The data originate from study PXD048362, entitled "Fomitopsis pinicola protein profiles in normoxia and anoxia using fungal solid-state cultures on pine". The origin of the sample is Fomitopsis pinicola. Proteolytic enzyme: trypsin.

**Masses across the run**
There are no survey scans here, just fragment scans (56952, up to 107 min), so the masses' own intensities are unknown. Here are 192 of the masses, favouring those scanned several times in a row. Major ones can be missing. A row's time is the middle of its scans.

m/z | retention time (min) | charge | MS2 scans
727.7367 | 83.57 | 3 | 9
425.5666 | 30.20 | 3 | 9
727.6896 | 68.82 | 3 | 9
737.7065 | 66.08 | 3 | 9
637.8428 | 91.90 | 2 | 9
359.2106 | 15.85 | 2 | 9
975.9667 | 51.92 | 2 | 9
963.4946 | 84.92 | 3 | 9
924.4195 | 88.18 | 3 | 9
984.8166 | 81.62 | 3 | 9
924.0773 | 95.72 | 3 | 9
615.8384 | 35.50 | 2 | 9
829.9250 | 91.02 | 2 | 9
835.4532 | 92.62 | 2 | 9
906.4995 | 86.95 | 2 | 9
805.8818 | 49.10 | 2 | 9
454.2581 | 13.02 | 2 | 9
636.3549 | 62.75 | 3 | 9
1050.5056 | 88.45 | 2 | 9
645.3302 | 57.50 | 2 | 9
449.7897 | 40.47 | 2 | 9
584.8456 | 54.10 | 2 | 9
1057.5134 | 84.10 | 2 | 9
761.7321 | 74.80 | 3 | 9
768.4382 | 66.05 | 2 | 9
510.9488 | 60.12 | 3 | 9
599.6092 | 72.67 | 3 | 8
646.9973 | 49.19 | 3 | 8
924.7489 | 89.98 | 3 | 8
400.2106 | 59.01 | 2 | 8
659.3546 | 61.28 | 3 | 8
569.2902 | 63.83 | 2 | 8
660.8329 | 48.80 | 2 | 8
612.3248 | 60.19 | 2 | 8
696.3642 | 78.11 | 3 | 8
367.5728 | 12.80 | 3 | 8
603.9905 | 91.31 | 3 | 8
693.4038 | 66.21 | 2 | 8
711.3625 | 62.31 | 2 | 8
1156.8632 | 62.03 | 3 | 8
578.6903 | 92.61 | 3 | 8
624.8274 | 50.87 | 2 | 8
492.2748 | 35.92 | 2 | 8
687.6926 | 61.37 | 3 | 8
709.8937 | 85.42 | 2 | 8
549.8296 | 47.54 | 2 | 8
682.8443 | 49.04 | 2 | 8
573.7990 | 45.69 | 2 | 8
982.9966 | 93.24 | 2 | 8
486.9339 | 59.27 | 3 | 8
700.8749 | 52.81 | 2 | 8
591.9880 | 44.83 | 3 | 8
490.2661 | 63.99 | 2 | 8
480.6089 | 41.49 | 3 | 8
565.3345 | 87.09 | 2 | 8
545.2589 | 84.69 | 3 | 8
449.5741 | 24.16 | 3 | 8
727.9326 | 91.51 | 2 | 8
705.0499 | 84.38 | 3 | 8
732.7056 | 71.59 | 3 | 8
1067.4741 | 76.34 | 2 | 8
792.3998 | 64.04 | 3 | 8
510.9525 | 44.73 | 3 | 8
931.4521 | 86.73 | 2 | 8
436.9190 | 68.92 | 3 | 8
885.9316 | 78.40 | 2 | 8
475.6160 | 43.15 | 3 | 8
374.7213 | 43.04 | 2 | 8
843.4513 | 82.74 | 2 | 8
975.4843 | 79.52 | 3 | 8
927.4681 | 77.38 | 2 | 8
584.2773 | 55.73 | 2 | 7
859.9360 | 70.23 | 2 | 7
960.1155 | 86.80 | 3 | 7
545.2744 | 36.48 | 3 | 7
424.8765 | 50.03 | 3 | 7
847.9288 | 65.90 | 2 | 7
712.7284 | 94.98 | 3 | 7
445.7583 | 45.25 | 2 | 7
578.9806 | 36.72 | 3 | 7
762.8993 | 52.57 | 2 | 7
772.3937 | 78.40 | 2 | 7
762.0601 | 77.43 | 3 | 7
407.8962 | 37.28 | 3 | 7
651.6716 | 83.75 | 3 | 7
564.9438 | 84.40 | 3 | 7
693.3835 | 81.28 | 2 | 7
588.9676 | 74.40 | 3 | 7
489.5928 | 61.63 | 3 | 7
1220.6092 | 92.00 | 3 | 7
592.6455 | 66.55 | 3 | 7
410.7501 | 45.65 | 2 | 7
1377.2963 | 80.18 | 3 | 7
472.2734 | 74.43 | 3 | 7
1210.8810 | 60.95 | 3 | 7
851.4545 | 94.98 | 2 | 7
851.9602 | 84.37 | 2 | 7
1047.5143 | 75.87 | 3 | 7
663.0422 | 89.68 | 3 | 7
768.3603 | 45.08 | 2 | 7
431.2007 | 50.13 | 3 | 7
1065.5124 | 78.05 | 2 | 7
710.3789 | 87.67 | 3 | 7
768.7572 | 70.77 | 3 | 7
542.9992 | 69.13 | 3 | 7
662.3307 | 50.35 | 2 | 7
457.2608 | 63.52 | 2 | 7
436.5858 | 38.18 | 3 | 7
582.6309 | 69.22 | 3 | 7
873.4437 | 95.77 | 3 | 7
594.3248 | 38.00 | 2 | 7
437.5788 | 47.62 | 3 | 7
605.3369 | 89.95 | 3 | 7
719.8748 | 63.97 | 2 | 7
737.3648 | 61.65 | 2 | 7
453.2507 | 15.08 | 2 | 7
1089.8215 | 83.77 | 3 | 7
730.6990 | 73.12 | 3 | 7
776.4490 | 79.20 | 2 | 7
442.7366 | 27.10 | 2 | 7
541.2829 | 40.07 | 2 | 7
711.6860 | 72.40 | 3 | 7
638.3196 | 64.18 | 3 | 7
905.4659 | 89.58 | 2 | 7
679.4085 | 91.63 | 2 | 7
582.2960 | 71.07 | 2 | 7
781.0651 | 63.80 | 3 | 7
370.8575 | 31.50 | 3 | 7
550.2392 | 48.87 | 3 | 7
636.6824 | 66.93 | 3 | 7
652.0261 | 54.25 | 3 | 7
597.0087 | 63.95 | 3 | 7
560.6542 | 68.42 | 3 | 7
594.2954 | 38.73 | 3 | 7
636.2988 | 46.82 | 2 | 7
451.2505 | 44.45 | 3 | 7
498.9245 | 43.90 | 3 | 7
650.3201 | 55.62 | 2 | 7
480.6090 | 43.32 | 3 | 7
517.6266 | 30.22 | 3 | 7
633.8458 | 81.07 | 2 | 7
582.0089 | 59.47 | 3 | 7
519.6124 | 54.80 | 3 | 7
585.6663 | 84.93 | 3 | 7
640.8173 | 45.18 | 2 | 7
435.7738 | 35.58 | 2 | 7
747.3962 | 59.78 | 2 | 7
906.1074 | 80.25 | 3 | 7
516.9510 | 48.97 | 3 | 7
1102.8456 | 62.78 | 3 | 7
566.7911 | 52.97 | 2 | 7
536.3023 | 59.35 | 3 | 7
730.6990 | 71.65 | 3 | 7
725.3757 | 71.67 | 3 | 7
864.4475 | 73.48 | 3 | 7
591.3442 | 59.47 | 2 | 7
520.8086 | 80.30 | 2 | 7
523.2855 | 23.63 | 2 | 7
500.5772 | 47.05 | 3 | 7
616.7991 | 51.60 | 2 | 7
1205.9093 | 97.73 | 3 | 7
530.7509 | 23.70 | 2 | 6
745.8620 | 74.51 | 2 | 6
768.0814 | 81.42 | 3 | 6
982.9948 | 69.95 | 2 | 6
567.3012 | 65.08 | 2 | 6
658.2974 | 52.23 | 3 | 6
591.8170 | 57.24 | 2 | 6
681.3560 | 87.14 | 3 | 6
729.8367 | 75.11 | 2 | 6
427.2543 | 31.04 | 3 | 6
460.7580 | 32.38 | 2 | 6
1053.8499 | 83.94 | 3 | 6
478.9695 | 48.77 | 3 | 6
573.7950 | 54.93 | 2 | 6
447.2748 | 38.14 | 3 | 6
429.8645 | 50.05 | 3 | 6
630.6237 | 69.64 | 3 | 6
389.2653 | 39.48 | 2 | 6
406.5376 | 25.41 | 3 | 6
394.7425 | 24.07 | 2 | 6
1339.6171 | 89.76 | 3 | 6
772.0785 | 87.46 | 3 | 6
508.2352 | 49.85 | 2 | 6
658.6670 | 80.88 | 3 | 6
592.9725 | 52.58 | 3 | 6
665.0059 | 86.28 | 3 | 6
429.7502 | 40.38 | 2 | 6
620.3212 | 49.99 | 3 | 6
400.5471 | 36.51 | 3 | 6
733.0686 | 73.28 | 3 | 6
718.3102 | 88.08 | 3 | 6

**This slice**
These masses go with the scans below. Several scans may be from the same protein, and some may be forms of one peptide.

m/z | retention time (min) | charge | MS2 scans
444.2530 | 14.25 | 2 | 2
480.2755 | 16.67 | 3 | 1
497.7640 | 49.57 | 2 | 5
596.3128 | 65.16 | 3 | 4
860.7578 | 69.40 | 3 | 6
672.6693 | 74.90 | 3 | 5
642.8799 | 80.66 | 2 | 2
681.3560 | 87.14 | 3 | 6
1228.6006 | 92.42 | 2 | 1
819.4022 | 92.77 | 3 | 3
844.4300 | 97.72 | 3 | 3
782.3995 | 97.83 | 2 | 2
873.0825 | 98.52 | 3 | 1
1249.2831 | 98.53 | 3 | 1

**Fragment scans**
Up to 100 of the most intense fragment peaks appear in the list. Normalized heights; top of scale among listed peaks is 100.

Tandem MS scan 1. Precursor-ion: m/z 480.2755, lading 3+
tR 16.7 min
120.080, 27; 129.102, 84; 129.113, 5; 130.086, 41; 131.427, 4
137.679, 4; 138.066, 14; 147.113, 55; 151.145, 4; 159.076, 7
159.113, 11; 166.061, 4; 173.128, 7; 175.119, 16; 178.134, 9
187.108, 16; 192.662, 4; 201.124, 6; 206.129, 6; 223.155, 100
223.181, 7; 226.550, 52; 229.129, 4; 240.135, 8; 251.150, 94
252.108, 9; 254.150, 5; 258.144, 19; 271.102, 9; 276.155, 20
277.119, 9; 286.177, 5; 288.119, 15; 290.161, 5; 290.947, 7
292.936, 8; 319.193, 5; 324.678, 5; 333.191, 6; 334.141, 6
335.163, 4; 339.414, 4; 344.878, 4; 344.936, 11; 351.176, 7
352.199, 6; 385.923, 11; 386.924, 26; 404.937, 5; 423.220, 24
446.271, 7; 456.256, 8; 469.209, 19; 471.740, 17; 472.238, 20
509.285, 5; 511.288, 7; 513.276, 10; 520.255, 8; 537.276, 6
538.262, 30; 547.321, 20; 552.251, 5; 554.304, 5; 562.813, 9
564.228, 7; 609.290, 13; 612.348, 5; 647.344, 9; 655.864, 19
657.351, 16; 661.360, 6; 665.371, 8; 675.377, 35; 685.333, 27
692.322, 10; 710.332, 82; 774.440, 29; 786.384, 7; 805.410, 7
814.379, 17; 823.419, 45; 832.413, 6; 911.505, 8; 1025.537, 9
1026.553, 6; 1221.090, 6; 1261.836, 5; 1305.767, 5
Peak identities: 175.119 -> y1 +R | 446.271 -> y4 +SLA | 547.321 -> y5 +T | 675.377 -> y6 +Q | 774.440 -> y7 +V | 911.505 -> y8 +H | 456.256 -> y8(2+) | 1025.537 -> y9 +N | 513.276 -> y9(2+) | 562.813 -> y10(2+) +V | 612.348 -> y11(2+) +V | 655.864 -> y12(2+) +S | 665.371 -> b6 | 333.191 -> b6(2+) | 229.129 -> y2-NH3 | 554.304 -> y10-NH3(2+) | 647.344 -> y12-NH3(2+) | 511.288 -> b5-NH3 | 324.678 -> b6-NH3(2+) | 129.113 -> immonium R
Call: KSVVNHVQTSLAR, 99%
Source protein: Alpha-1,4 glucan phosphorylase (FOMPIDRAFT_1124792, S8FLU7, Fomitopsis schrenkii)

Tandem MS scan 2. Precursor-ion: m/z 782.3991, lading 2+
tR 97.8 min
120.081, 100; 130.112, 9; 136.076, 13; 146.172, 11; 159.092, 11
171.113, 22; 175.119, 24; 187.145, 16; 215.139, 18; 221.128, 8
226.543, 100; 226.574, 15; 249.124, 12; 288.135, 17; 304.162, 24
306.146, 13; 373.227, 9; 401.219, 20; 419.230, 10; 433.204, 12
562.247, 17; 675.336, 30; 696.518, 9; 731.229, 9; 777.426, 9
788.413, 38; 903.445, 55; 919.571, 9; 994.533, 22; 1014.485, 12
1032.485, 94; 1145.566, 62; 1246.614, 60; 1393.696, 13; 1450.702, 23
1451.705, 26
Peak identities: 175.119 -> y1 +R | 304.162 -> y2 +E | 433.204 -> y3 +E | 562.247 -> y4 +E | 675.336 -> y5 +L | 788.413 -> y6 +L | 903.445 -> y7 +D | 1032.485 -> y8 +E | 1145.566 -> y9 +L | 1246.614 -> y10 +T | 1393.696 -> y11 +F | 1450.702 -> y12 +G | 171.113 -> b2 +IG | 419.230 -> b4 +FT | 1014.485 -> y8-H2O | 401.219 -> b4-H2O | 187.145 -> internal TL-CO | 215.139 -> internal TL | 221.128 -> internal FT-CO | 249.124 -> internal FT | 288.135 -> internal GFT-H2O | 306.146 -> internal GFT | 120.081 -> immonium F | 1451.705 -> y12 13C
Call: IGFTLEDLLEEER, 99%
Source protein: Alpha-1,4 glucan phosphorylase (FOMPIDRAFT_1124792, S8FLU7, Fomitopsis schrenkii)

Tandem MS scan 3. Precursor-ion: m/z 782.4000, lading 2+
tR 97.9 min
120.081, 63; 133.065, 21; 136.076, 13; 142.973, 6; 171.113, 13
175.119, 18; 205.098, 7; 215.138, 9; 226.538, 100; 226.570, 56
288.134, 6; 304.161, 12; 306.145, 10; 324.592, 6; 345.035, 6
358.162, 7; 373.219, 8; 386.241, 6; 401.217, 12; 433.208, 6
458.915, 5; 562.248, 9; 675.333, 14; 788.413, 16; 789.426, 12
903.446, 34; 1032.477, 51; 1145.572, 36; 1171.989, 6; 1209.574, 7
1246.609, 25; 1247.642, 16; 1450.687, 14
Same precursor as scan 2 and at about the same time. Shared peaks include that scan's y4, y5, y6, y7, y8, y9, y10 and y12.
Peak identities: 175.119 -> y1 +R | 304.161 -> y2 +E | 433.208 -> y3 +E | 562.248 -> y4 +E | 675.333 -> y5 +L | 788.413 -> y6 +L | 903.446 -> y7 +D | 1032.477 -> y8 +E | 1145.572 -> y9 +L | 1246.609 -> y10 +T | 1450.687 -> y12 +GF | 171.113 -> b2 +IG | 401.217 -> b4-H2O | 205.098 -> internal GF | 215.138 -> internal TL | 288.134 -> internal GFT-H2O | 306.145 -> internal GFT | 358.162 -> internal LED | 120.081 -> immonium F
Call: IGFTLEDLLEEER, 99%
Source protein: Alpha-1,4 glucan phosphorylase (FOMPIDRAFT_1124792, S8FLU7, Fomitopsis schrenkii)

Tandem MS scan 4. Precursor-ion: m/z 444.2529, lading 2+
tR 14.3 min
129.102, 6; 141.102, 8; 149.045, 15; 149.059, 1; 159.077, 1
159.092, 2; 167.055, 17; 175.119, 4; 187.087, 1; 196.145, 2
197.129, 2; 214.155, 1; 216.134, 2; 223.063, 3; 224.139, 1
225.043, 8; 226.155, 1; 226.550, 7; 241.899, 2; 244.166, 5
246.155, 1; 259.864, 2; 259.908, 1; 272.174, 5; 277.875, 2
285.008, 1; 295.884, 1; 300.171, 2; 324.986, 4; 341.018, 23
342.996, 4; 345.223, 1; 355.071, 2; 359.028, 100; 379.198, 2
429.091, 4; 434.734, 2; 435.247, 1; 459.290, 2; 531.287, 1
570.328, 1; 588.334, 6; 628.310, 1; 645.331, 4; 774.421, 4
Peak identities: 244.166 -> y2 +PK | 459.290 -> y4 +SK | 588.334 -> y5 +E | 774.421 -> y6 +W | 300.171 -> b2 +LW | 129.102 -> y1-H2O | 226.155 -> y2-H2O | 570.328 -> y5-H2O | 379.198 -> y6-NH3(2+) | 272.174 -> a2 | 435.247 -> prec-H2O(2+) | 159.092 -> immonium W
Call: LWESKPK, 90%
Source protein: Alpha-1,4 glucan phosphorylase (FOMPIDRAFT_1124792, S8FLU7, Fomitopsis schrenkii)

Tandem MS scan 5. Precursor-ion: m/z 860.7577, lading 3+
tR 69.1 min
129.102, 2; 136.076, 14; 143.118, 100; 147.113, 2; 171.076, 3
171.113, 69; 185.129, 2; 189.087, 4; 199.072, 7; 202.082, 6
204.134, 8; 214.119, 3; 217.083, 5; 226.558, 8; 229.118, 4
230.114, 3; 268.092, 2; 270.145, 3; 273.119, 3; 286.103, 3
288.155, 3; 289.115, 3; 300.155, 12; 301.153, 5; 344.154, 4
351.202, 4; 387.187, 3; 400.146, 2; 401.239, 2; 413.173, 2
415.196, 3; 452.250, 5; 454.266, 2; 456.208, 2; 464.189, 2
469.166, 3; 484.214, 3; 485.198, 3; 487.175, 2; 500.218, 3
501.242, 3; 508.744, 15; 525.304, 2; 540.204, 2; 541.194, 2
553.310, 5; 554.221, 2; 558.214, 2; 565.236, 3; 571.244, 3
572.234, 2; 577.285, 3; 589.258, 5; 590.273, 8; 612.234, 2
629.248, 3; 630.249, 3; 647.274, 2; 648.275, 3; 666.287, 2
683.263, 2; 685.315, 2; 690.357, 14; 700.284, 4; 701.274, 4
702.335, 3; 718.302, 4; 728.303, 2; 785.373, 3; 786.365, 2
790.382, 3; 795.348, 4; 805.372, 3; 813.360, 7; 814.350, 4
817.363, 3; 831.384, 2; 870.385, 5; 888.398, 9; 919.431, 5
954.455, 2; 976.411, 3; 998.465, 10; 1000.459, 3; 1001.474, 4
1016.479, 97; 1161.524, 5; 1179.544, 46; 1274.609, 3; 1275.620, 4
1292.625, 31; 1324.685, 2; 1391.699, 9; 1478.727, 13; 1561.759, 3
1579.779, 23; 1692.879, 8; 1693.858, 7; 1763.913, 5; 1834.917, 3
Peak identities: 147.113 -> y1 +K | 204.134 -> y2 +G | 351.202 -> y3 +F | 452.250 -> y4 +T | 690.357 -> y6 +HT | 805.372 -> y7 +D | 919.431 -> y8 +N | 1016.479 -> y9 +P | 508.744 -> y9(2+) | 1179.544 -> y10 +Y | 590.273 -> y10(2+) | 1292.625 -> y11 +L | 1391.699 -> y12 +V | 1478.727 -> y13 +S | 1579.779 -> y14 +T | 790.382 -> y14(2+) | 1692.879 -> y15 +I | 1763.913 -> y16 +A | 1834.917 -> y17 +A | 171.113 -> b2 +AV | 300.155 -> b3 +E | 387.187 -> b4 +S | 817.363 -> b9 | 888.398 -> b10 +A | 129.102 -> y1-H2O | 998.465 -> y9-H2O | 1161.524 -> y10-H2O | 1274.609 -> y11-H2O | 1561.759 -> y14-H2O | 456.208 -> b5-H2O | 571.244 -> b6-NH3 | 870.385 -> b10-H2O | 143.118 -> a2 | 171.076 -> internal TS-H2O | 185.129 -> internal AI | 189.087 -> internal TS | 199.072 -> internal ES-H2O | 202.082 -> internal SN | 214.119 -> internal AAA | 217.083 -> internal ES | 229.118 -> internal VE | 230.114 -> internal SAA | 270.145 -> internal TSV-H2O | 273.119 -> internal NSA | 288.155 -> internal TSV | 289.115 -> internal SSN | 301.153 -> internal SAAA | 344.154 -> internal NSAA | 401.239 -> internal ITSV | 464.189 -> internal PNDH | 565.236 -> internal PNDHT | 666.287 -> internal PNDHTT | 136.076 -> immonium Y | 1275.620 -> y11-H2O 13C
Call: AVESSNSAAAITSVLYPNDHTTFGK, 99%
Source protein: Alpha-1,4 glucan phosphorylase (FOMPIDRAFT_1124792, S8FLU7, Fomitopsis schrenkii)

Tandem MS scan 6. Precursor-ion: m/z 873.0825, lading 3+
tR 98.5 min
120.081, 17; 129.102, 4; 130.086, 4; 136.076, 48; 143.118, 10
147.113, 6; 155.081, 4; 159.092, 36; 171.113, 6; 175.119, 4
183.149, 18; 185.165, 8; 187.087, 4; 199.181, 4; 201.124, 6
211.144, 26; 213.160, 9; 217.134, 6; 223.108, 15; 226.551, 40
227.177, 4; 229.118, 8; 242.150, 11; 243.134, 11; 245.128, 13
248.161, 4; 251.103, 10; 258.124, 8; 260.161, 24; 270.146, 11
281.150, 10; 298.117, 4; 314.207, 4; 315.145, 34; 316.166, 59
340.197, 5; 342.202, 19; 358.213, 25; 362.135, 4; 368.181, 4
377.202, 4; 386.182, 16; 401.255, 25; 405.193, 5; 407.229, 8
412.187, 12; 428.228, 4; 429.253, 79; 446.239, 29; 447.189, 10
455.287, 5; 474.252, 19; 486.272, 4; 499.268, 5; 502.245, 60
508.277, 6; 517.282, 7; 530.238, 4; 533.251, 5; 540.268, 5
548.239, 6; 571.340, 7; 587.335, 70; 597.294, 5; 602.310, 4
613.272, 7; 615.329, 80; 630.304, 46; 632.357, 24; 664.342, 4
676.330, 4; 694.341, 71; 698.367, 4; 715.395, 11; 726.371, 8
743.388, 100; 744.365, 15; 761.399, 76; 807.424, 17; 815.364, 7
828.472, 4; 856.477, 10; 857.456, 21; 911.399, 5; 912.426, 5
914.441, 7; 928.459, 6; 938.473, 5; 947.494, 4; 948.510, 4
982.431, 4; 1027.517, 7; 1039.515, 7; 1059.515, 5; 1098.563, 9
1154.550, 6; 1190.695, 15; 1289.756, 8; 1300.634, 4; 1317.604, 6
Peak identities: 147.113 -> y1 +K | 248.161 -> y2 +T | 377.202 -> y3 +E | 540.268 -> y4 +Y | 597.294 -> y5 +G | 694.341 -> y6 +P | 807.424 -> y7 +I | 938.473 -> y8 +M | 1039.515 -> y9 +T | 1154.550 -> y10 +D | 1317.604 -> y11 +Y | 171.113 -> b2 +AV | 815.364 -> b8 | 914.441 -> b9 +V | 1027.517 -> b10 +L | 1098.563 -> b11 +A | 1300.634 -> b13 +MA | 129.102 -> y1-H2O | 130.086 -> y1-NH3 | 676.330 -> y6-H2O | 143.118 -> a2 | 136.076 -> immonium Y | 159.092 -> immonium W
Call: AVWSGGQEVLAMAYDTMIPGYETK, 99%
Source protein: Alpha-1,4 glucan phosphorylase (FOMPIDRAFT_1124792, S8FLU7, Fomitopsis schrenkii)

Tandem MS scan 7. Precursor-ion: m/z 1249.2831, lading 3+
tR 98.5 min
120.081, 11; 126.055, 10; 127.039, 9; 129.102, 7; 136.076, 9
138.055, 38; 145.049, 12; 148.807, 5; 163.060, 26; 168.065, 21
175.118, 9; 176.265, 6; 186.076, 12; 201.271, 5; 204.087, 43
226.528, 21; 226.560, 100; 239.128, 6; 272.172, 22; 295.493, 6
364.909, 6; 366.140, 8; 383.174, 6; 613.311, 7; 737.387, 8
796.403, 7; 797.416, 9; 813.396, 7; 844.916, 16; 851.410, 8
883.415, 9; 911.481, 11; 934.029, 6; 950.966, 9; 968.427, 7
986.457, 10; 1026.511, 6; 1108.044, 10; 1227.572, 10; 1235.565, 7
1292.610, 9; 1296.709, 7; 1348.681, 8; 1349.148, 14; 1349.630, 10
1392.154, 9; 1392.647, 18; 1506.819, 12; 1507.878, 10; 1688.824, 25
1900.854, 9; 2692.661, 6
Peak identities: 175.118 -> y1 +R | 272.172 -> y2 +P | 797.416 -> y6 | 911.481 -> y7 +N | 1026.511 -> y8 +D | 1292.610 -> y10 +EH | 1688.824 -> y13 +PWL | 844.916 -> y13(2+) | 950.966 -> y15(2+) +PD | 986.457 -> y16(2+) +A | 1392.154 -> y24(2+) | 120.081 -> immonium F | 136.076 -> immonium Y | 1392.647 -> y24(2+) 13C
Call: YGIFQQLISPEGAQLEAPDPWLEHDNPWELPR, 90%
Source protein: Alpha-1,4 glucan phosphorylase (FOMPIDRAFT_1124792, S8FLU7, Fomitopsis schrenkii)

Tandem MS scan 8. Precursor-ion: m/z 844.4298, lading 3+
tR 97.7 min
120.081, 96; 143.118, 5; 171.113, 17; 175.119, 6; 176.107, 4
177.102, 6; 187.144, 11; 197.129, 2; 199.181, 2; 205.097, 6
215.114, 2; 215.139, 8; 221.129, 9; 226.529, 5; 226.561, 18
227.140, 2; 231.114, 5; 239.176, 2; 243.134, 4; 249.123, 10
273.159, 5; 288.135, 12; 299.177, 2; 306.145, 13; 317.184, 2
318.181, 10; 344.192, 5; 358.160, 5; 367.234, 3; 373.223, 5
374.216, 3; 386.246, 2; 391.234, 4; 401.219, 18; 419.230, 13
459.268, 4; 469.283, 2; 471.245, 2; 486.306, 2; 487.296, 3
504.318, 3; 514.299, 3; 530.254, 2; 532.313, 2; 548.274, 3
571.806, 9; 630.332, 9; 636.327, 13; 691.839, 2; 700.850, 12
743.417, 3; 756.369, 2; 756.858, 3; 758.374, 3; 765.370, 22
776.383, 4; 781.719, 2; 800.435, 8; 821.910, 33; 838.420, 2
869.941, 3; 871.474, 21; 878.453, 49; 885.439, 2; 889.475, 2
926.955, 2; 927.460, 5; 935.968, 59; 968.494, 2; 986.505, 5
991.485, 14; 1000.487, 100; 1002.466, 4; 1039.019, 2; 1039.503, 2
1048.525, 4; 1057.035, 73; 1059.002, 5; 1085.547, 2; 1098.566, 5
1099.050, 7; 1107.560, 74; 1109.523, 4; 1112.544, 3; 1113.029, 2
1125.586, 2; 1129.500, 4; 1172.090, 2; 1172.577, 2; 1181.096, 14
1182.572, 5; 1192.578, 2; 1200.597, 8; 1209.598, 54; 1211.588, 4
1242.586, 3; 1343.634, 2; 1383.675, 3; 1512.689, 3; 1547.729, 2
Against scan 2, the neutral mass is about 967.48 Da heavier. The peaks in common include scan 2's b2, b4 and y1.
Peak identities: 175.119 -> y1 +R | 459.268 -> y5 | 630.332 -> y7 +GN | 743.417 -> y8 +L | 800.435 -> y9 +G | 871.474 -> y10 +A | 986.505 -> y11 +D | 571.806 -> y12(2+) +R | 636.327 -> y13(2+) +E | 700.850 -> y14(2+) +E | 765.370 -> y15(2+) +E | 821.910 -> y16(2+) +L | 878.453 -> y17(2+) +L | 935.968 -> y18(2+) +D | 1000.487 -> y19(2+) +E | 1057.035 -> y20(2+) +L | 1107.560 -> y21(2+) +T | 1181.096 -> y22(2+) +F | 1209.598 -> y23(2+) +G | 171.113 -> b2 +IG | 318.181 -> b3 +F | 419.230 -> b4 +T | 532.313 -> b5 +L | 776.383 -> b7 +ED | 889.475 -> b8 +L | 215.114 -> y2-NH3 | 968.494 -> y11-H2O | 1125.586 -> y12-NH3 | 691.839 -> y14-H2O(2+) | 756.369 -> y15-H2O(2+) | 756.858 -> y15-NH3(2+) | 869.941 -> y17-NH3(2+) | 926.955 -> y18-H2O(2+) | 927.460 -> y18-NH3(2+) | 991.485 -> y19-H2O(2+) | 1048.525 -> y20-NH3(2+) | 1099.050 -> y21-NH3(2+) | 1172.090 -> y22-H2O(2+) | 1172.577 -> y22-NH3(2+) | 1200.597 -> y23-H2O(2+) | 401.219 -> b4-H2O | 514.299 -> b5-H2O | 758.374 -> b7-H2O | 143.118 -> a2 | 391.234 -> a4 | 504.318 -> a5 | 838.420 -> prec-H2O(3+) | 177.102 -> internal GF-CO | 187.144 -> internal TL-CO | 197.129 -> internal TL-H2O | 205.097 -> internal GF | 215.139 -> internal TL | 221.129 -> internal FT-CO | 231.114 -> internal FT-H2O | 243.134 -> internal LE | 249.123 -> internal FT | 288.135 -> internal GFT-H2O | 306.145 -> internal GFT | 358.160 -> internal LED | 471.245 -> internal LEDL | 120.081 -> immonium F
Call: IGFTLEDLLEEERDAGLGNGGLGR, 99%
Source protein: Alpha-1,4 glucan phosphorylase (FOMPIDRAFT_1124792, S8FLU7, Fomitopsis schrenkii)

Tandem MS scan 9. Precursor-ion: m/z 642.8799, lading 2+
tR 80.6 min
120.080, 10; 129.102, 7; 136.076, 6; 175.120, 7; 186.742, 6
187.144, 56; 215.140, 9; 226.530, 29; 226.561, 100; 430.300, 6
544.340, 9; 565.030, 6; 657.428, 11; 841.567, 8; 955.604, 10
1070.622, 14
Peak identities: 430.300 -> y4 | 544.340 -> y5 +N | 657.428 -> y6 +L | 841.567 -> y8 +AL | 955.604 -> y9 +N | 1070.622 -> y10 +D | 215.140 -> b2 +TL | 129.102 -> y1-H2O | 187.144 -> a2
Call: TLDNALLNLGLK, 99%
Source protein: Alpha-1,4 glucan phosphorylase (FOMPIDRAFT_1124792, S8FLU7, Fomitopsis schrenkii)

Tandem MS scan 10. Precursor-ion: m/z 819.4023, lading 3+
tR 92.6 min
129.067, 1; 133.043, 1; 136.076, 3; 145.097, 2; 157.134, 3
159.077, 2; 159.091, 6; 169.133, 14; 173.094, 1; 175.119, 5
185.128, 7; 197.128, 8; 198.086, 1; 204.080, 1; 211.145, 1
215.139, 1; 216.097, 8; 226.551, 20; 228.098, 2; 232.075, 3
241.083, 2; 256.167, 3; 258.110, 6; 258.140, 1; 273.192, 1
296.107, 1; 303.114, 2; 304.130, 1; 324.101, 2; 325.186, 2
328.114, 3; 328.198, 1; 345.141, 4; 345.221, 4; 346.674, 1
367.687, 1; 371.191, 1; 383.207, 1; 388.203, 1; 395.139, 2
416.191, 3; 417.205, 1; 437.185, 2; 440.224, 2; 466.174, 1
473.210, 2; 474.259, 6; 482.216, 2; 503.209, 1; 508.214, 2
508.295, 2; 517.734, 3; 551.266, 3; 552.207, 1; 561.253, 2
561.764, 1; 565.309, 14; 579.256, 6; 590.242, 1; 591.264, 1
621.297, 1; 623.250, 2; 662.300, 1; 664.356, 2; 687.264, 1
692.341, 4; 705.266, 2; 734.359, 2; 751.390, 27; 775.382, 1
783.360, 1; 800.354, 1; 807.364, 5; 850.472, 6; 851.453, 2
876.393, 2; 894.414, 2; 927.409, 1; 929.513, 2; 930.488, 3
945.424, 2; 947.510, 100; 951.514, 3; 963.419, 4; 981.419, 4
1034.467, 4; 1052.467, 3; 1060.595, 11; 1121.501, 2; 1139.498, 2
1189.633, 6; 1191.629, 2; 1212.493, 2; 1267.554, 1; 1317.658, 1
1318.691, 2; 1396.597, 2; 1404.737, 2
Peak identities: 175.119 -> y1 +R | 345.221 -> y3 +GL | 508.295 -> y4 +Y | 565.309 -> y5 +G | 751.390 -> y6 +W | 850.472 -> y7 +V | 947.510 -> y8 +P | 474.259 -> y8(2+) | 1060.595 -> y9 +L | 1189.633 -> y10 +E | 1404.737 -> y12 +SQ | 185.128 -> b2 +LA | 256.167 -> b3 +A | 416.191 -> b4 +C[Carbamidomethyl] | 579.256 -> b5 +Y | 692.341 -> b6 +L | 807.364 -> b7 +D | 894.414 -> b8 +S | 981.419 -> b9 +S | 1052.467 -> b10 +A | 1139.498 -> b11 +S | 1267.554 -> b12 +Q | 1396.597 -> b13 +E | 328.198 -> y3-NH3 | 734.359 -> y6-NH3 | 367.687 -> y6-NH3(2+) | 930.488 -> y8-NH3 | 561.253 -> b5-H2O | 876.393 -> b8-H2O | 963.419 -> b9-H2O | 1034.467 -> b10-H2O | 1121.501 -> b11-H2O | 157.134 -> a2 | 388.203 -> a4 | 551.266 -> a5 | 159.077 -> internal SA | 169.133 -> internal PV-CO | 197.128 -> internal PV | 198.086 -> internal SQ-H2O | 204.080 -> internal AC[Carbamidomethyl]-CO | 211.145 -> internal LP | 216.097 -> internal SQ | 232.075 -> internal AC[Carbamidomethyl] | 258.110 -> internal QE | 296.107 -> internal C[Carbamidomethyl]Y-CO | 303.114 -> internal AAC[Carbamidomethyl] | 324.101 -> internal C[Carbamidomethyl]Y | 345.141 -> internal SQE | 371.191 -> internal QEL | 383.207 -> internal PVW | 395.139 -> internal AC[Carbamidomethyl]Y | 437.185 -> internal C[Carbamidomethyl]YL | 466.174 -> internal AAC[Carbamidomethyl]Y | 133.043 -> immonium C(cam) | 136.076 -> immonium Y | 159.091 -> immonium W
Call: LAAC[Carbamidomethyl]YLDSSASQELPVWGYGLR, 99%
Source protein: Alpha-1,4 glucan phosphorylase (FOMPIDRAFT_1124792, S8FLU7, Fomitopsis schrenkii)

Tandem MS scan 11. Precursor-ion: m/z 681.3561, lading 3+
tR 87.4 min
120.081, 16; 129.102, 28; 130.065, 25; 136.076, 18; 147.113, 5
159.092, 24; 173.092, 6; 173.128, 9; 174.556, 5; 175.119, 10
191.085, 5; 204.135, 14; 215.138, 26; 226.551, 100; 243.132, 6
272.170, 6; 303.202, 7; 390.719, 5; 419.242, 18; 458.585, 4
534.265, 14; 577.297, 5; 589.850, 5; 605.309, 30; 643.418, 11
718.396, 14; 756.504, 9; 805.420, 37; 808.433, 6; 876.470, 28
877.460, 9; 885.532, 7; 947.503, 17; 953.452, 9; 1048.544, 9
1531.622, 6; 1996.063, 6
Peak identities: 175.119 -> y1 +R | 419.242 -> y3 +IM | 534.265 -> y4 +D | 605.309 -> y5 +A | 718.396 -> y6 +L | 805.420 -> y7 +S | 876.470 -> y8 +A | 947.503 -> y9 +A | 1048.544 -> y10 +T | 808.433 -> b6 | 173.092 -> internal TA | 120.081 -> immonium F | 136.076 -> immonium Y | 159.092 -> immonium W
Call: LKQQYFWTAASLADIMR, 99%
Source protein: Alpha-1,4 glucan phosphorylase (FOMPIDRAFT_1124792, S8FLU7, Fomitopsis schrenkii)

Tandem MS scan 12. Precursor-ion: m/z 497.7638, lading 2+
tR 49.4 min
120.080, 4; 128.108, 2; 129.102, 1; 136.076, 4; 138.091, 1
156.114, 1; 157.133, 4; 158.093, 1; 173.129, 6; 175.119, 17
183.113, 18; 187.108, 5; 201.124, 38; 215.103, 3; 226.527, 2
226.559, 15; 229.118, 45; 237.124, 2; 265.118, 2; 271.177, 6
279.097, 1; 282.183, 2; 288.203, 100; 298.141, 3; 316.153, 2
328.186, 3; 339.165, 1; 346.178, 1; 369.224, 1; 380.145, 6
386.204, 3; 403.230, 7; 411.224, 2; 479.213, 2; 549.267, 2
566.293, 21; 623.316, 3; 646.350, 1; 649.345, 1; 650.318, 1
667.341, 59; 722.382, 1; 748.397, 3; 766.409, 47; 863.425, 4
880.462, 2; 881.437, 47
Peak identities: 175.119 -> y1 +R | 288.203 -> y2 +I | 403.230 -> y3 +D | 566.293 -> y4 +Y | 667.341 -> y5 +T | 766.409 -> y6 +V | 881.437 -> y7 +D | 229.118 -> b2 +LD | 328.186 -> b3 +V | 158.093 -> y1-NH3 | 271.177 -> y2-NH3 | 386.204 -> y3-NH3 | 549.267 -> y4-NH3 | 650.318 -> y5-NH3 | 748.397 -> y6-H2O | 863.425 -> y7-H2O | 411.224 -> b4-H2O | 201.124 -> a2 | 187.108 -> internal DV-CO | 215.103 -> internal DV | 237.124 -> internal TY-CO | 265.118 -> internal TY | 279.097 -> internal YD | 298.141 -> internal DVT-H2O | 316.153 -> internal DVT | 380.145 -> internal TYD | 479.213 -> internal DVTY | 136.076 -> immonium Y
Call: LDVTYDIR, 99%
Source protein: Alpha-1,4 glucan phosphorylase (FOMPIDRAFT_1124792, S8FLU7, Fomitopsis schrenkii)

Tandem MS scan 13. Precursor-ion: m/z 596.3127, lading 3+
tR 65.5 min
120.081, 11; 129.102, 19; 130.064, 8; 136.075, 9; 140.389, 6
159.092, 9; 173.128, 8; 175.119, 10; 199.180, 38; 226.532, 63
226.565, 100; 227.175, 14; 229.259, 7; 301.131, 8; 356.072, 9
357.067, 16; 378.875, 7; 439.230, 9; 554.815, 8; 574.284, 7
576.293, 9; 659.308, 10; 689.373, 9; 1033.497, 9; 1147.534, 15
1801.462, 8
Peak identities: 175.119 -> y1 +R | 439.230 -> y3 +YT | 576.293 -> y4 +H | 689.373 -> y5 +L | 1033.497 -> y8 +DTQ | 1147.534 -> y9 +N | 574.284 -> y9(2+) | 227.175 -> b2 +LI | 199.180 -> a2 | 136.075 -> immonium Y | 159.092 -> immonium W
Call: LILNWNDTQLHYTR, 99%
Source protein: Alpha-1,4 glucan phosphorylase (FOMPIDRAFT_1124792, S8FLU7, Fomitopsis schrenkii)

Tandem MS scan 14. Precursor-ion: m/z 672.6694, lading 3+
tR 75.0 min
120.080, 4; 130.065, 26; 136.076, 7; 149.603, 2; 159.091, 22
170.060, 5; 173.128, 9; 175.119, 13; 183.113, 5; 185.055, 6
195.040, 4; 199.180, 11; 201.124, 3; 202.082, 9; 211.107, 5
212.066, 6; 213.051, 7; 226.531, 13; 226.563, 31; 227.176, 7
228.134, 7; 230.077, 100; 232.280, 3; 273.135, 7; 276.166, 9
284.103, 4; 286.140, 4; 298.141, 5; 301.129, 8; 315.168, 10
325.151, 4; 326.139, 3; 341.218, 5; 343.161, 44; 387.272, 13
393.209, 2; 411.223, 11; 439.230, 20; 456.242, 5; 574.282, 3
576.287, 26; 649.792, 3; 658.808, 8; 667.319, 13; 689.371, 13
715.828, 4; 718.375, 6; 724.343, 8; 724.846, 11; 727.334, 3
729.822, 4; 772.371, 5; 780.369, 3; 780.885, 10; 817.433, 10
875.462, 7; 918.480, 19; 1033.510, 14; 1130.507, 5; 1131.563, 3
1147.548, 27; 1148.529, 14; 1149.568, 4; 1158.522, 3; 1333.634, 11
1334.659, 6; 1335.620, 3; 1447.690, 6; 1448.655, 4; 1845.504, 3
Against scan 13, the neutral mass is about 229.07 Da heavier. Shared peaks include scan 13's y1, y3, y4, y5, y8, y9 and y9(2+). Shifted by that mass: that scan's b2 to 456.242 (b4 here).
Peak identities: 175.119 -> y1 +R | 276.166 -> y2 +T | 439.230 -> y3 +Y | 576.287 -> y4 +H | 689.371 -> y5 +L | 817.433 -> y6 +Q | 918.480 -> y7 +T | 1033.510 -> y8 +D | 1147.548 -> y9 +N | 574.282 -> y9(2+) | 1333.634 -> y10 +W | 667.319 -> y10(2+) | 1447.690 -> y11 +N | 724.343 -> y11(2+) | 780.885 -> y12(2+) +L | 230.077 -> b2 +DN | 343.161 -> b3 +L | 456.242 -> b4 +I | 1130.507 -> y9-NH3 | 658.808 -> y10-NH3(2+) | 715.828 -> y11-NH3(2+) | 772.371 -> y12-NH3(2+) | 212.066 -> b2-H2O | 213.051 -> b2-NH3 | 325.151 -> b3-H2O | 326.139 -> b3-NH3 | 202.082 -> a2 | 315.168 -> a3 | 199.180 -> internal LI-CO | 227.176 -> internal LI | 228.134 -> internal NL | 273.135 -> internal NW-CO | 301.129 -> internal NW | 341.218 -> internal NLI | 136.076 -> immonium Y | 159.091 -> immonium W | 724.846 -> y11(2+) 13C
Call: DNLILNWNDTQLHYTR, 99%
Source protein: Alpha-1,4 glucan phosphorylase (FOMPIDRAFT_1124792, S8FLU7, Fomitopsis schrenkii)

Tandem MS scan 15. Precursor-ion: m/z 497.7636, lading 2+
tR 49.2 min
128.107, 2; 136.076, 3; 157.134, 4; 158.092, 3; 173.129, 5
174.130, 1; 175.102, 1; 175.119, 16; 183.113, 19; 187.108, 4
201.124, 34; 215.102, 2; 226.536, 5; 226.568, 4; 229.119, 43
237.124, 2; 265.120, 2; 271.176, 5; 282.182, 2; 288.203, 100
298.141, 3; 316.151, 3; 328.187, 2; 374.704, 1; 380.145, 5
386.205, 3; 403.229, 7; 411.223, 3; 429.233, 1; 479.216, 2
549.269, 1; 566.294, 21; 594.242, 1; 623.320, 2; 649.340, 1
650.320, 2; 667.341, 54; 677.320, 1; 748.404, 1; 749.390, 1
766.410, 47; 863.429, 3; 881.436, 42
The same precursor as scan 12 and at about the same time. Recurring here: that scan's b3, y1, y2, y3, y4, y5, y6 and y7.
Peak identities: 175.119 -> y1 +R | 288.203 -> y2 +I | 403.229 -> y3 +D | 566.294 -> y4 +Y | 667.341 -> y5 +T | 766.410 -> y6 +V | 881.436 -> y7 +D | 229.119 -> b2 +LD | 328.187 -> b3 +V | 429.233 -> b4 +T | 158.092 -> y1-NH3 | 271.176 -> y2-NH3 | 386.205 -> y3-NH3 | 549.269 -> y4-NH3 | 650.320 -> y5-NH3 | 748.404 -> y6-H2O | 749.390 -> y6-NH3 | 374.704 -> y6-H2O(2+) | 863.429 -> y7-H2O | 411.223 -> b4-H2O | 201.124 -> a2 | 187.108 -> internal DV-CO | 215.102 -> internal DV | 237.124 -> internal TY-CO | 265.120 -> internal TY | 298.141 -> internal DVT-H2O | 316.151 -> internal DVT | 380.145 -> internal TYD | 479.216 -> internal DVTY | 136.076 -> immonium Y
Call: LDVTYDIR, 99%
Source protein: Alpha-1,4 glucan phosphorylase (FOMPIDRAFT_1124792, S8FLU7, Fomitopsis schrenkii)

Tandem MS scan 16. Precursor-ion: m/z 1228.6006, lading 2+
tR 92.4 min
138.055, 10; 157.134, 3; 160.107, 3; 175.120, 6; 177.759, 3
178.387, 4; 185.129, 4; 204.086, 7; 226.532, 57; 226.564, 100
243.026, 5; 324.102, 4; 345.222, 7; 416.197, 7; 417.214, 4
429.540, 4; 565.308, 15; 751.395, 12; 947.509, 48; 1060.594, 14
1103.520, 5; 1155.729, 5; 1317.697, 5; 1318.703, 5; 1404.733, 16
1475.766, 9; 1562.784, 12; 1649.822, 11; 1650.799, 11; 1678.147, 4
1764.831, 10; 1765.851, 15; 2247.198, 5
The same neutral mass as scan 10, at another charge and at about the same time. Shared peaks include that scan's b4, y1, y3, y5, y6, y8, y9 and y12.
Peak identities: 175.120 -> y1 +R | 345.222 -> y3 +GL | 565.308 -> y5 +GY | 751.395 -> y6 +W | 947.509 -> y8 +PV | 1060.594 -> y9 +L | 1317.697 -> y11 +QE | 1404.733 -> y12 +S | 1475.766 -> y13 +A | 1562.784 -> y14 +S | 1649.822 -> y15 +S | 1764.831 -> y16 +D | 185.129 -> b2 +LA | 416.197 -> b4 +AC[Carbamidomethyl] | 157.134 -> a2 | 324.102 -> internal C[Carbamidomethyl]Y | 1318.703 -> y11 13C
Call: LAAC[Carbamidomethyl]YLDSSASQELPVWGYGLR, 99%
Source protein: Alpha-1,4 glucan phosphorylase (FOMPIDRAFT_1124792, S8FLU7, Fomitopsis schrenkii)

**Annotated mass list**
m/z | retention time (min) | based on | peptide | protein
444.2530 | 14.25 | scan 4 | LWESKPK | Alpha-1,4 glucan phosphorylase (S8FLU7)
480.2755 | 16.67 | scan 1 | KSVVNHVQTSLAR | Alpha-1,4 glucan phosphorylase (S8FLU7)
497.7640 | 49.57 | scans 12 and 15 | LDVTYDIR | Alpha-1,4 glucan phosphorylase (S8FLU7)
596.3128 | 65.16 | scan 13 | LILNWNDTQLHYTR | Alpha-1,4 glucan phosphorylase (S8FLU7)
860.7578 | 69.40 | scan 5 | AVESSNSAAAITSVLYPNDHTTFGK | Alpha-1,4 glucan phosphorylase (S8FLU7)
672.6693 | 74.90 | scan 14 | DNLILNWNDTQLHYTR | Alpha-1,4 glucan phosphorylase (S8FLU7)
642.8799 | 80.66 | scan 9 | TLDNALLNLGLK | Alpha-1,4 glucan phosphorylase (S8FLU7)
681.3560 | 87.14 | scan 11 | LKQQYFWTAASLADIMR | Alpha-1,4 glucan phosphorylase (S8FLU7)
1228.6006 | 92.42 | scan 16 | LAAC[Carbamidomethyl]YLDSSASQELPVWGYGLR | Alpha-1,4 glucan phosphorylase (S8FLU7)
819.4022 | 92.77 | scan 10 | LAAC[Carbamidomethyl]YLDSSASQELPVWGYGLR | Alpha-1,4 glucan phosphorylase (S8FLU7)
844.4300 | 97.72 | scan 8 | IGFTLEDLLEEERDAGLGNGGLGR | Alpha-1,4 glucan phosphorylase (S8FLU7)
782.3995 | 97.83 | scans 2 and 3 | IGFTLEDLLEEER | Alpha-1,4 glucan phosphorylase (S8FLU7)
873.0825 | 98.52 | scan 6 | AVWSGGQEVLAMAYDTMIPGYETK | Alpha-1,4 glucan phosphorylase (S8FLU7)
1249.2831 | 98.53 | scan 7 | YGIFQQLISPEGAQLEAPDPWLEHDNPWELPR | Alpha-1,4 glucan phosphorylase (S8FLU7)

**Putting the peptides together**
- Scans 1, 2, 3, 4, 5, 6, 7, 8, 9, 10, 11, 12, 13, 14, 15 and 16: 13 peptides of Alpha-1,4 glucan phosphorylase (FOMPIDRAFT_1124792, S8FLU7, Fomitopsis schrenkii). These scans cover residues 62-74, 94-109, 127-138, 148-193, 196-235, 248-271, 278-284, 300-324 and 328-344 of its 870 residues.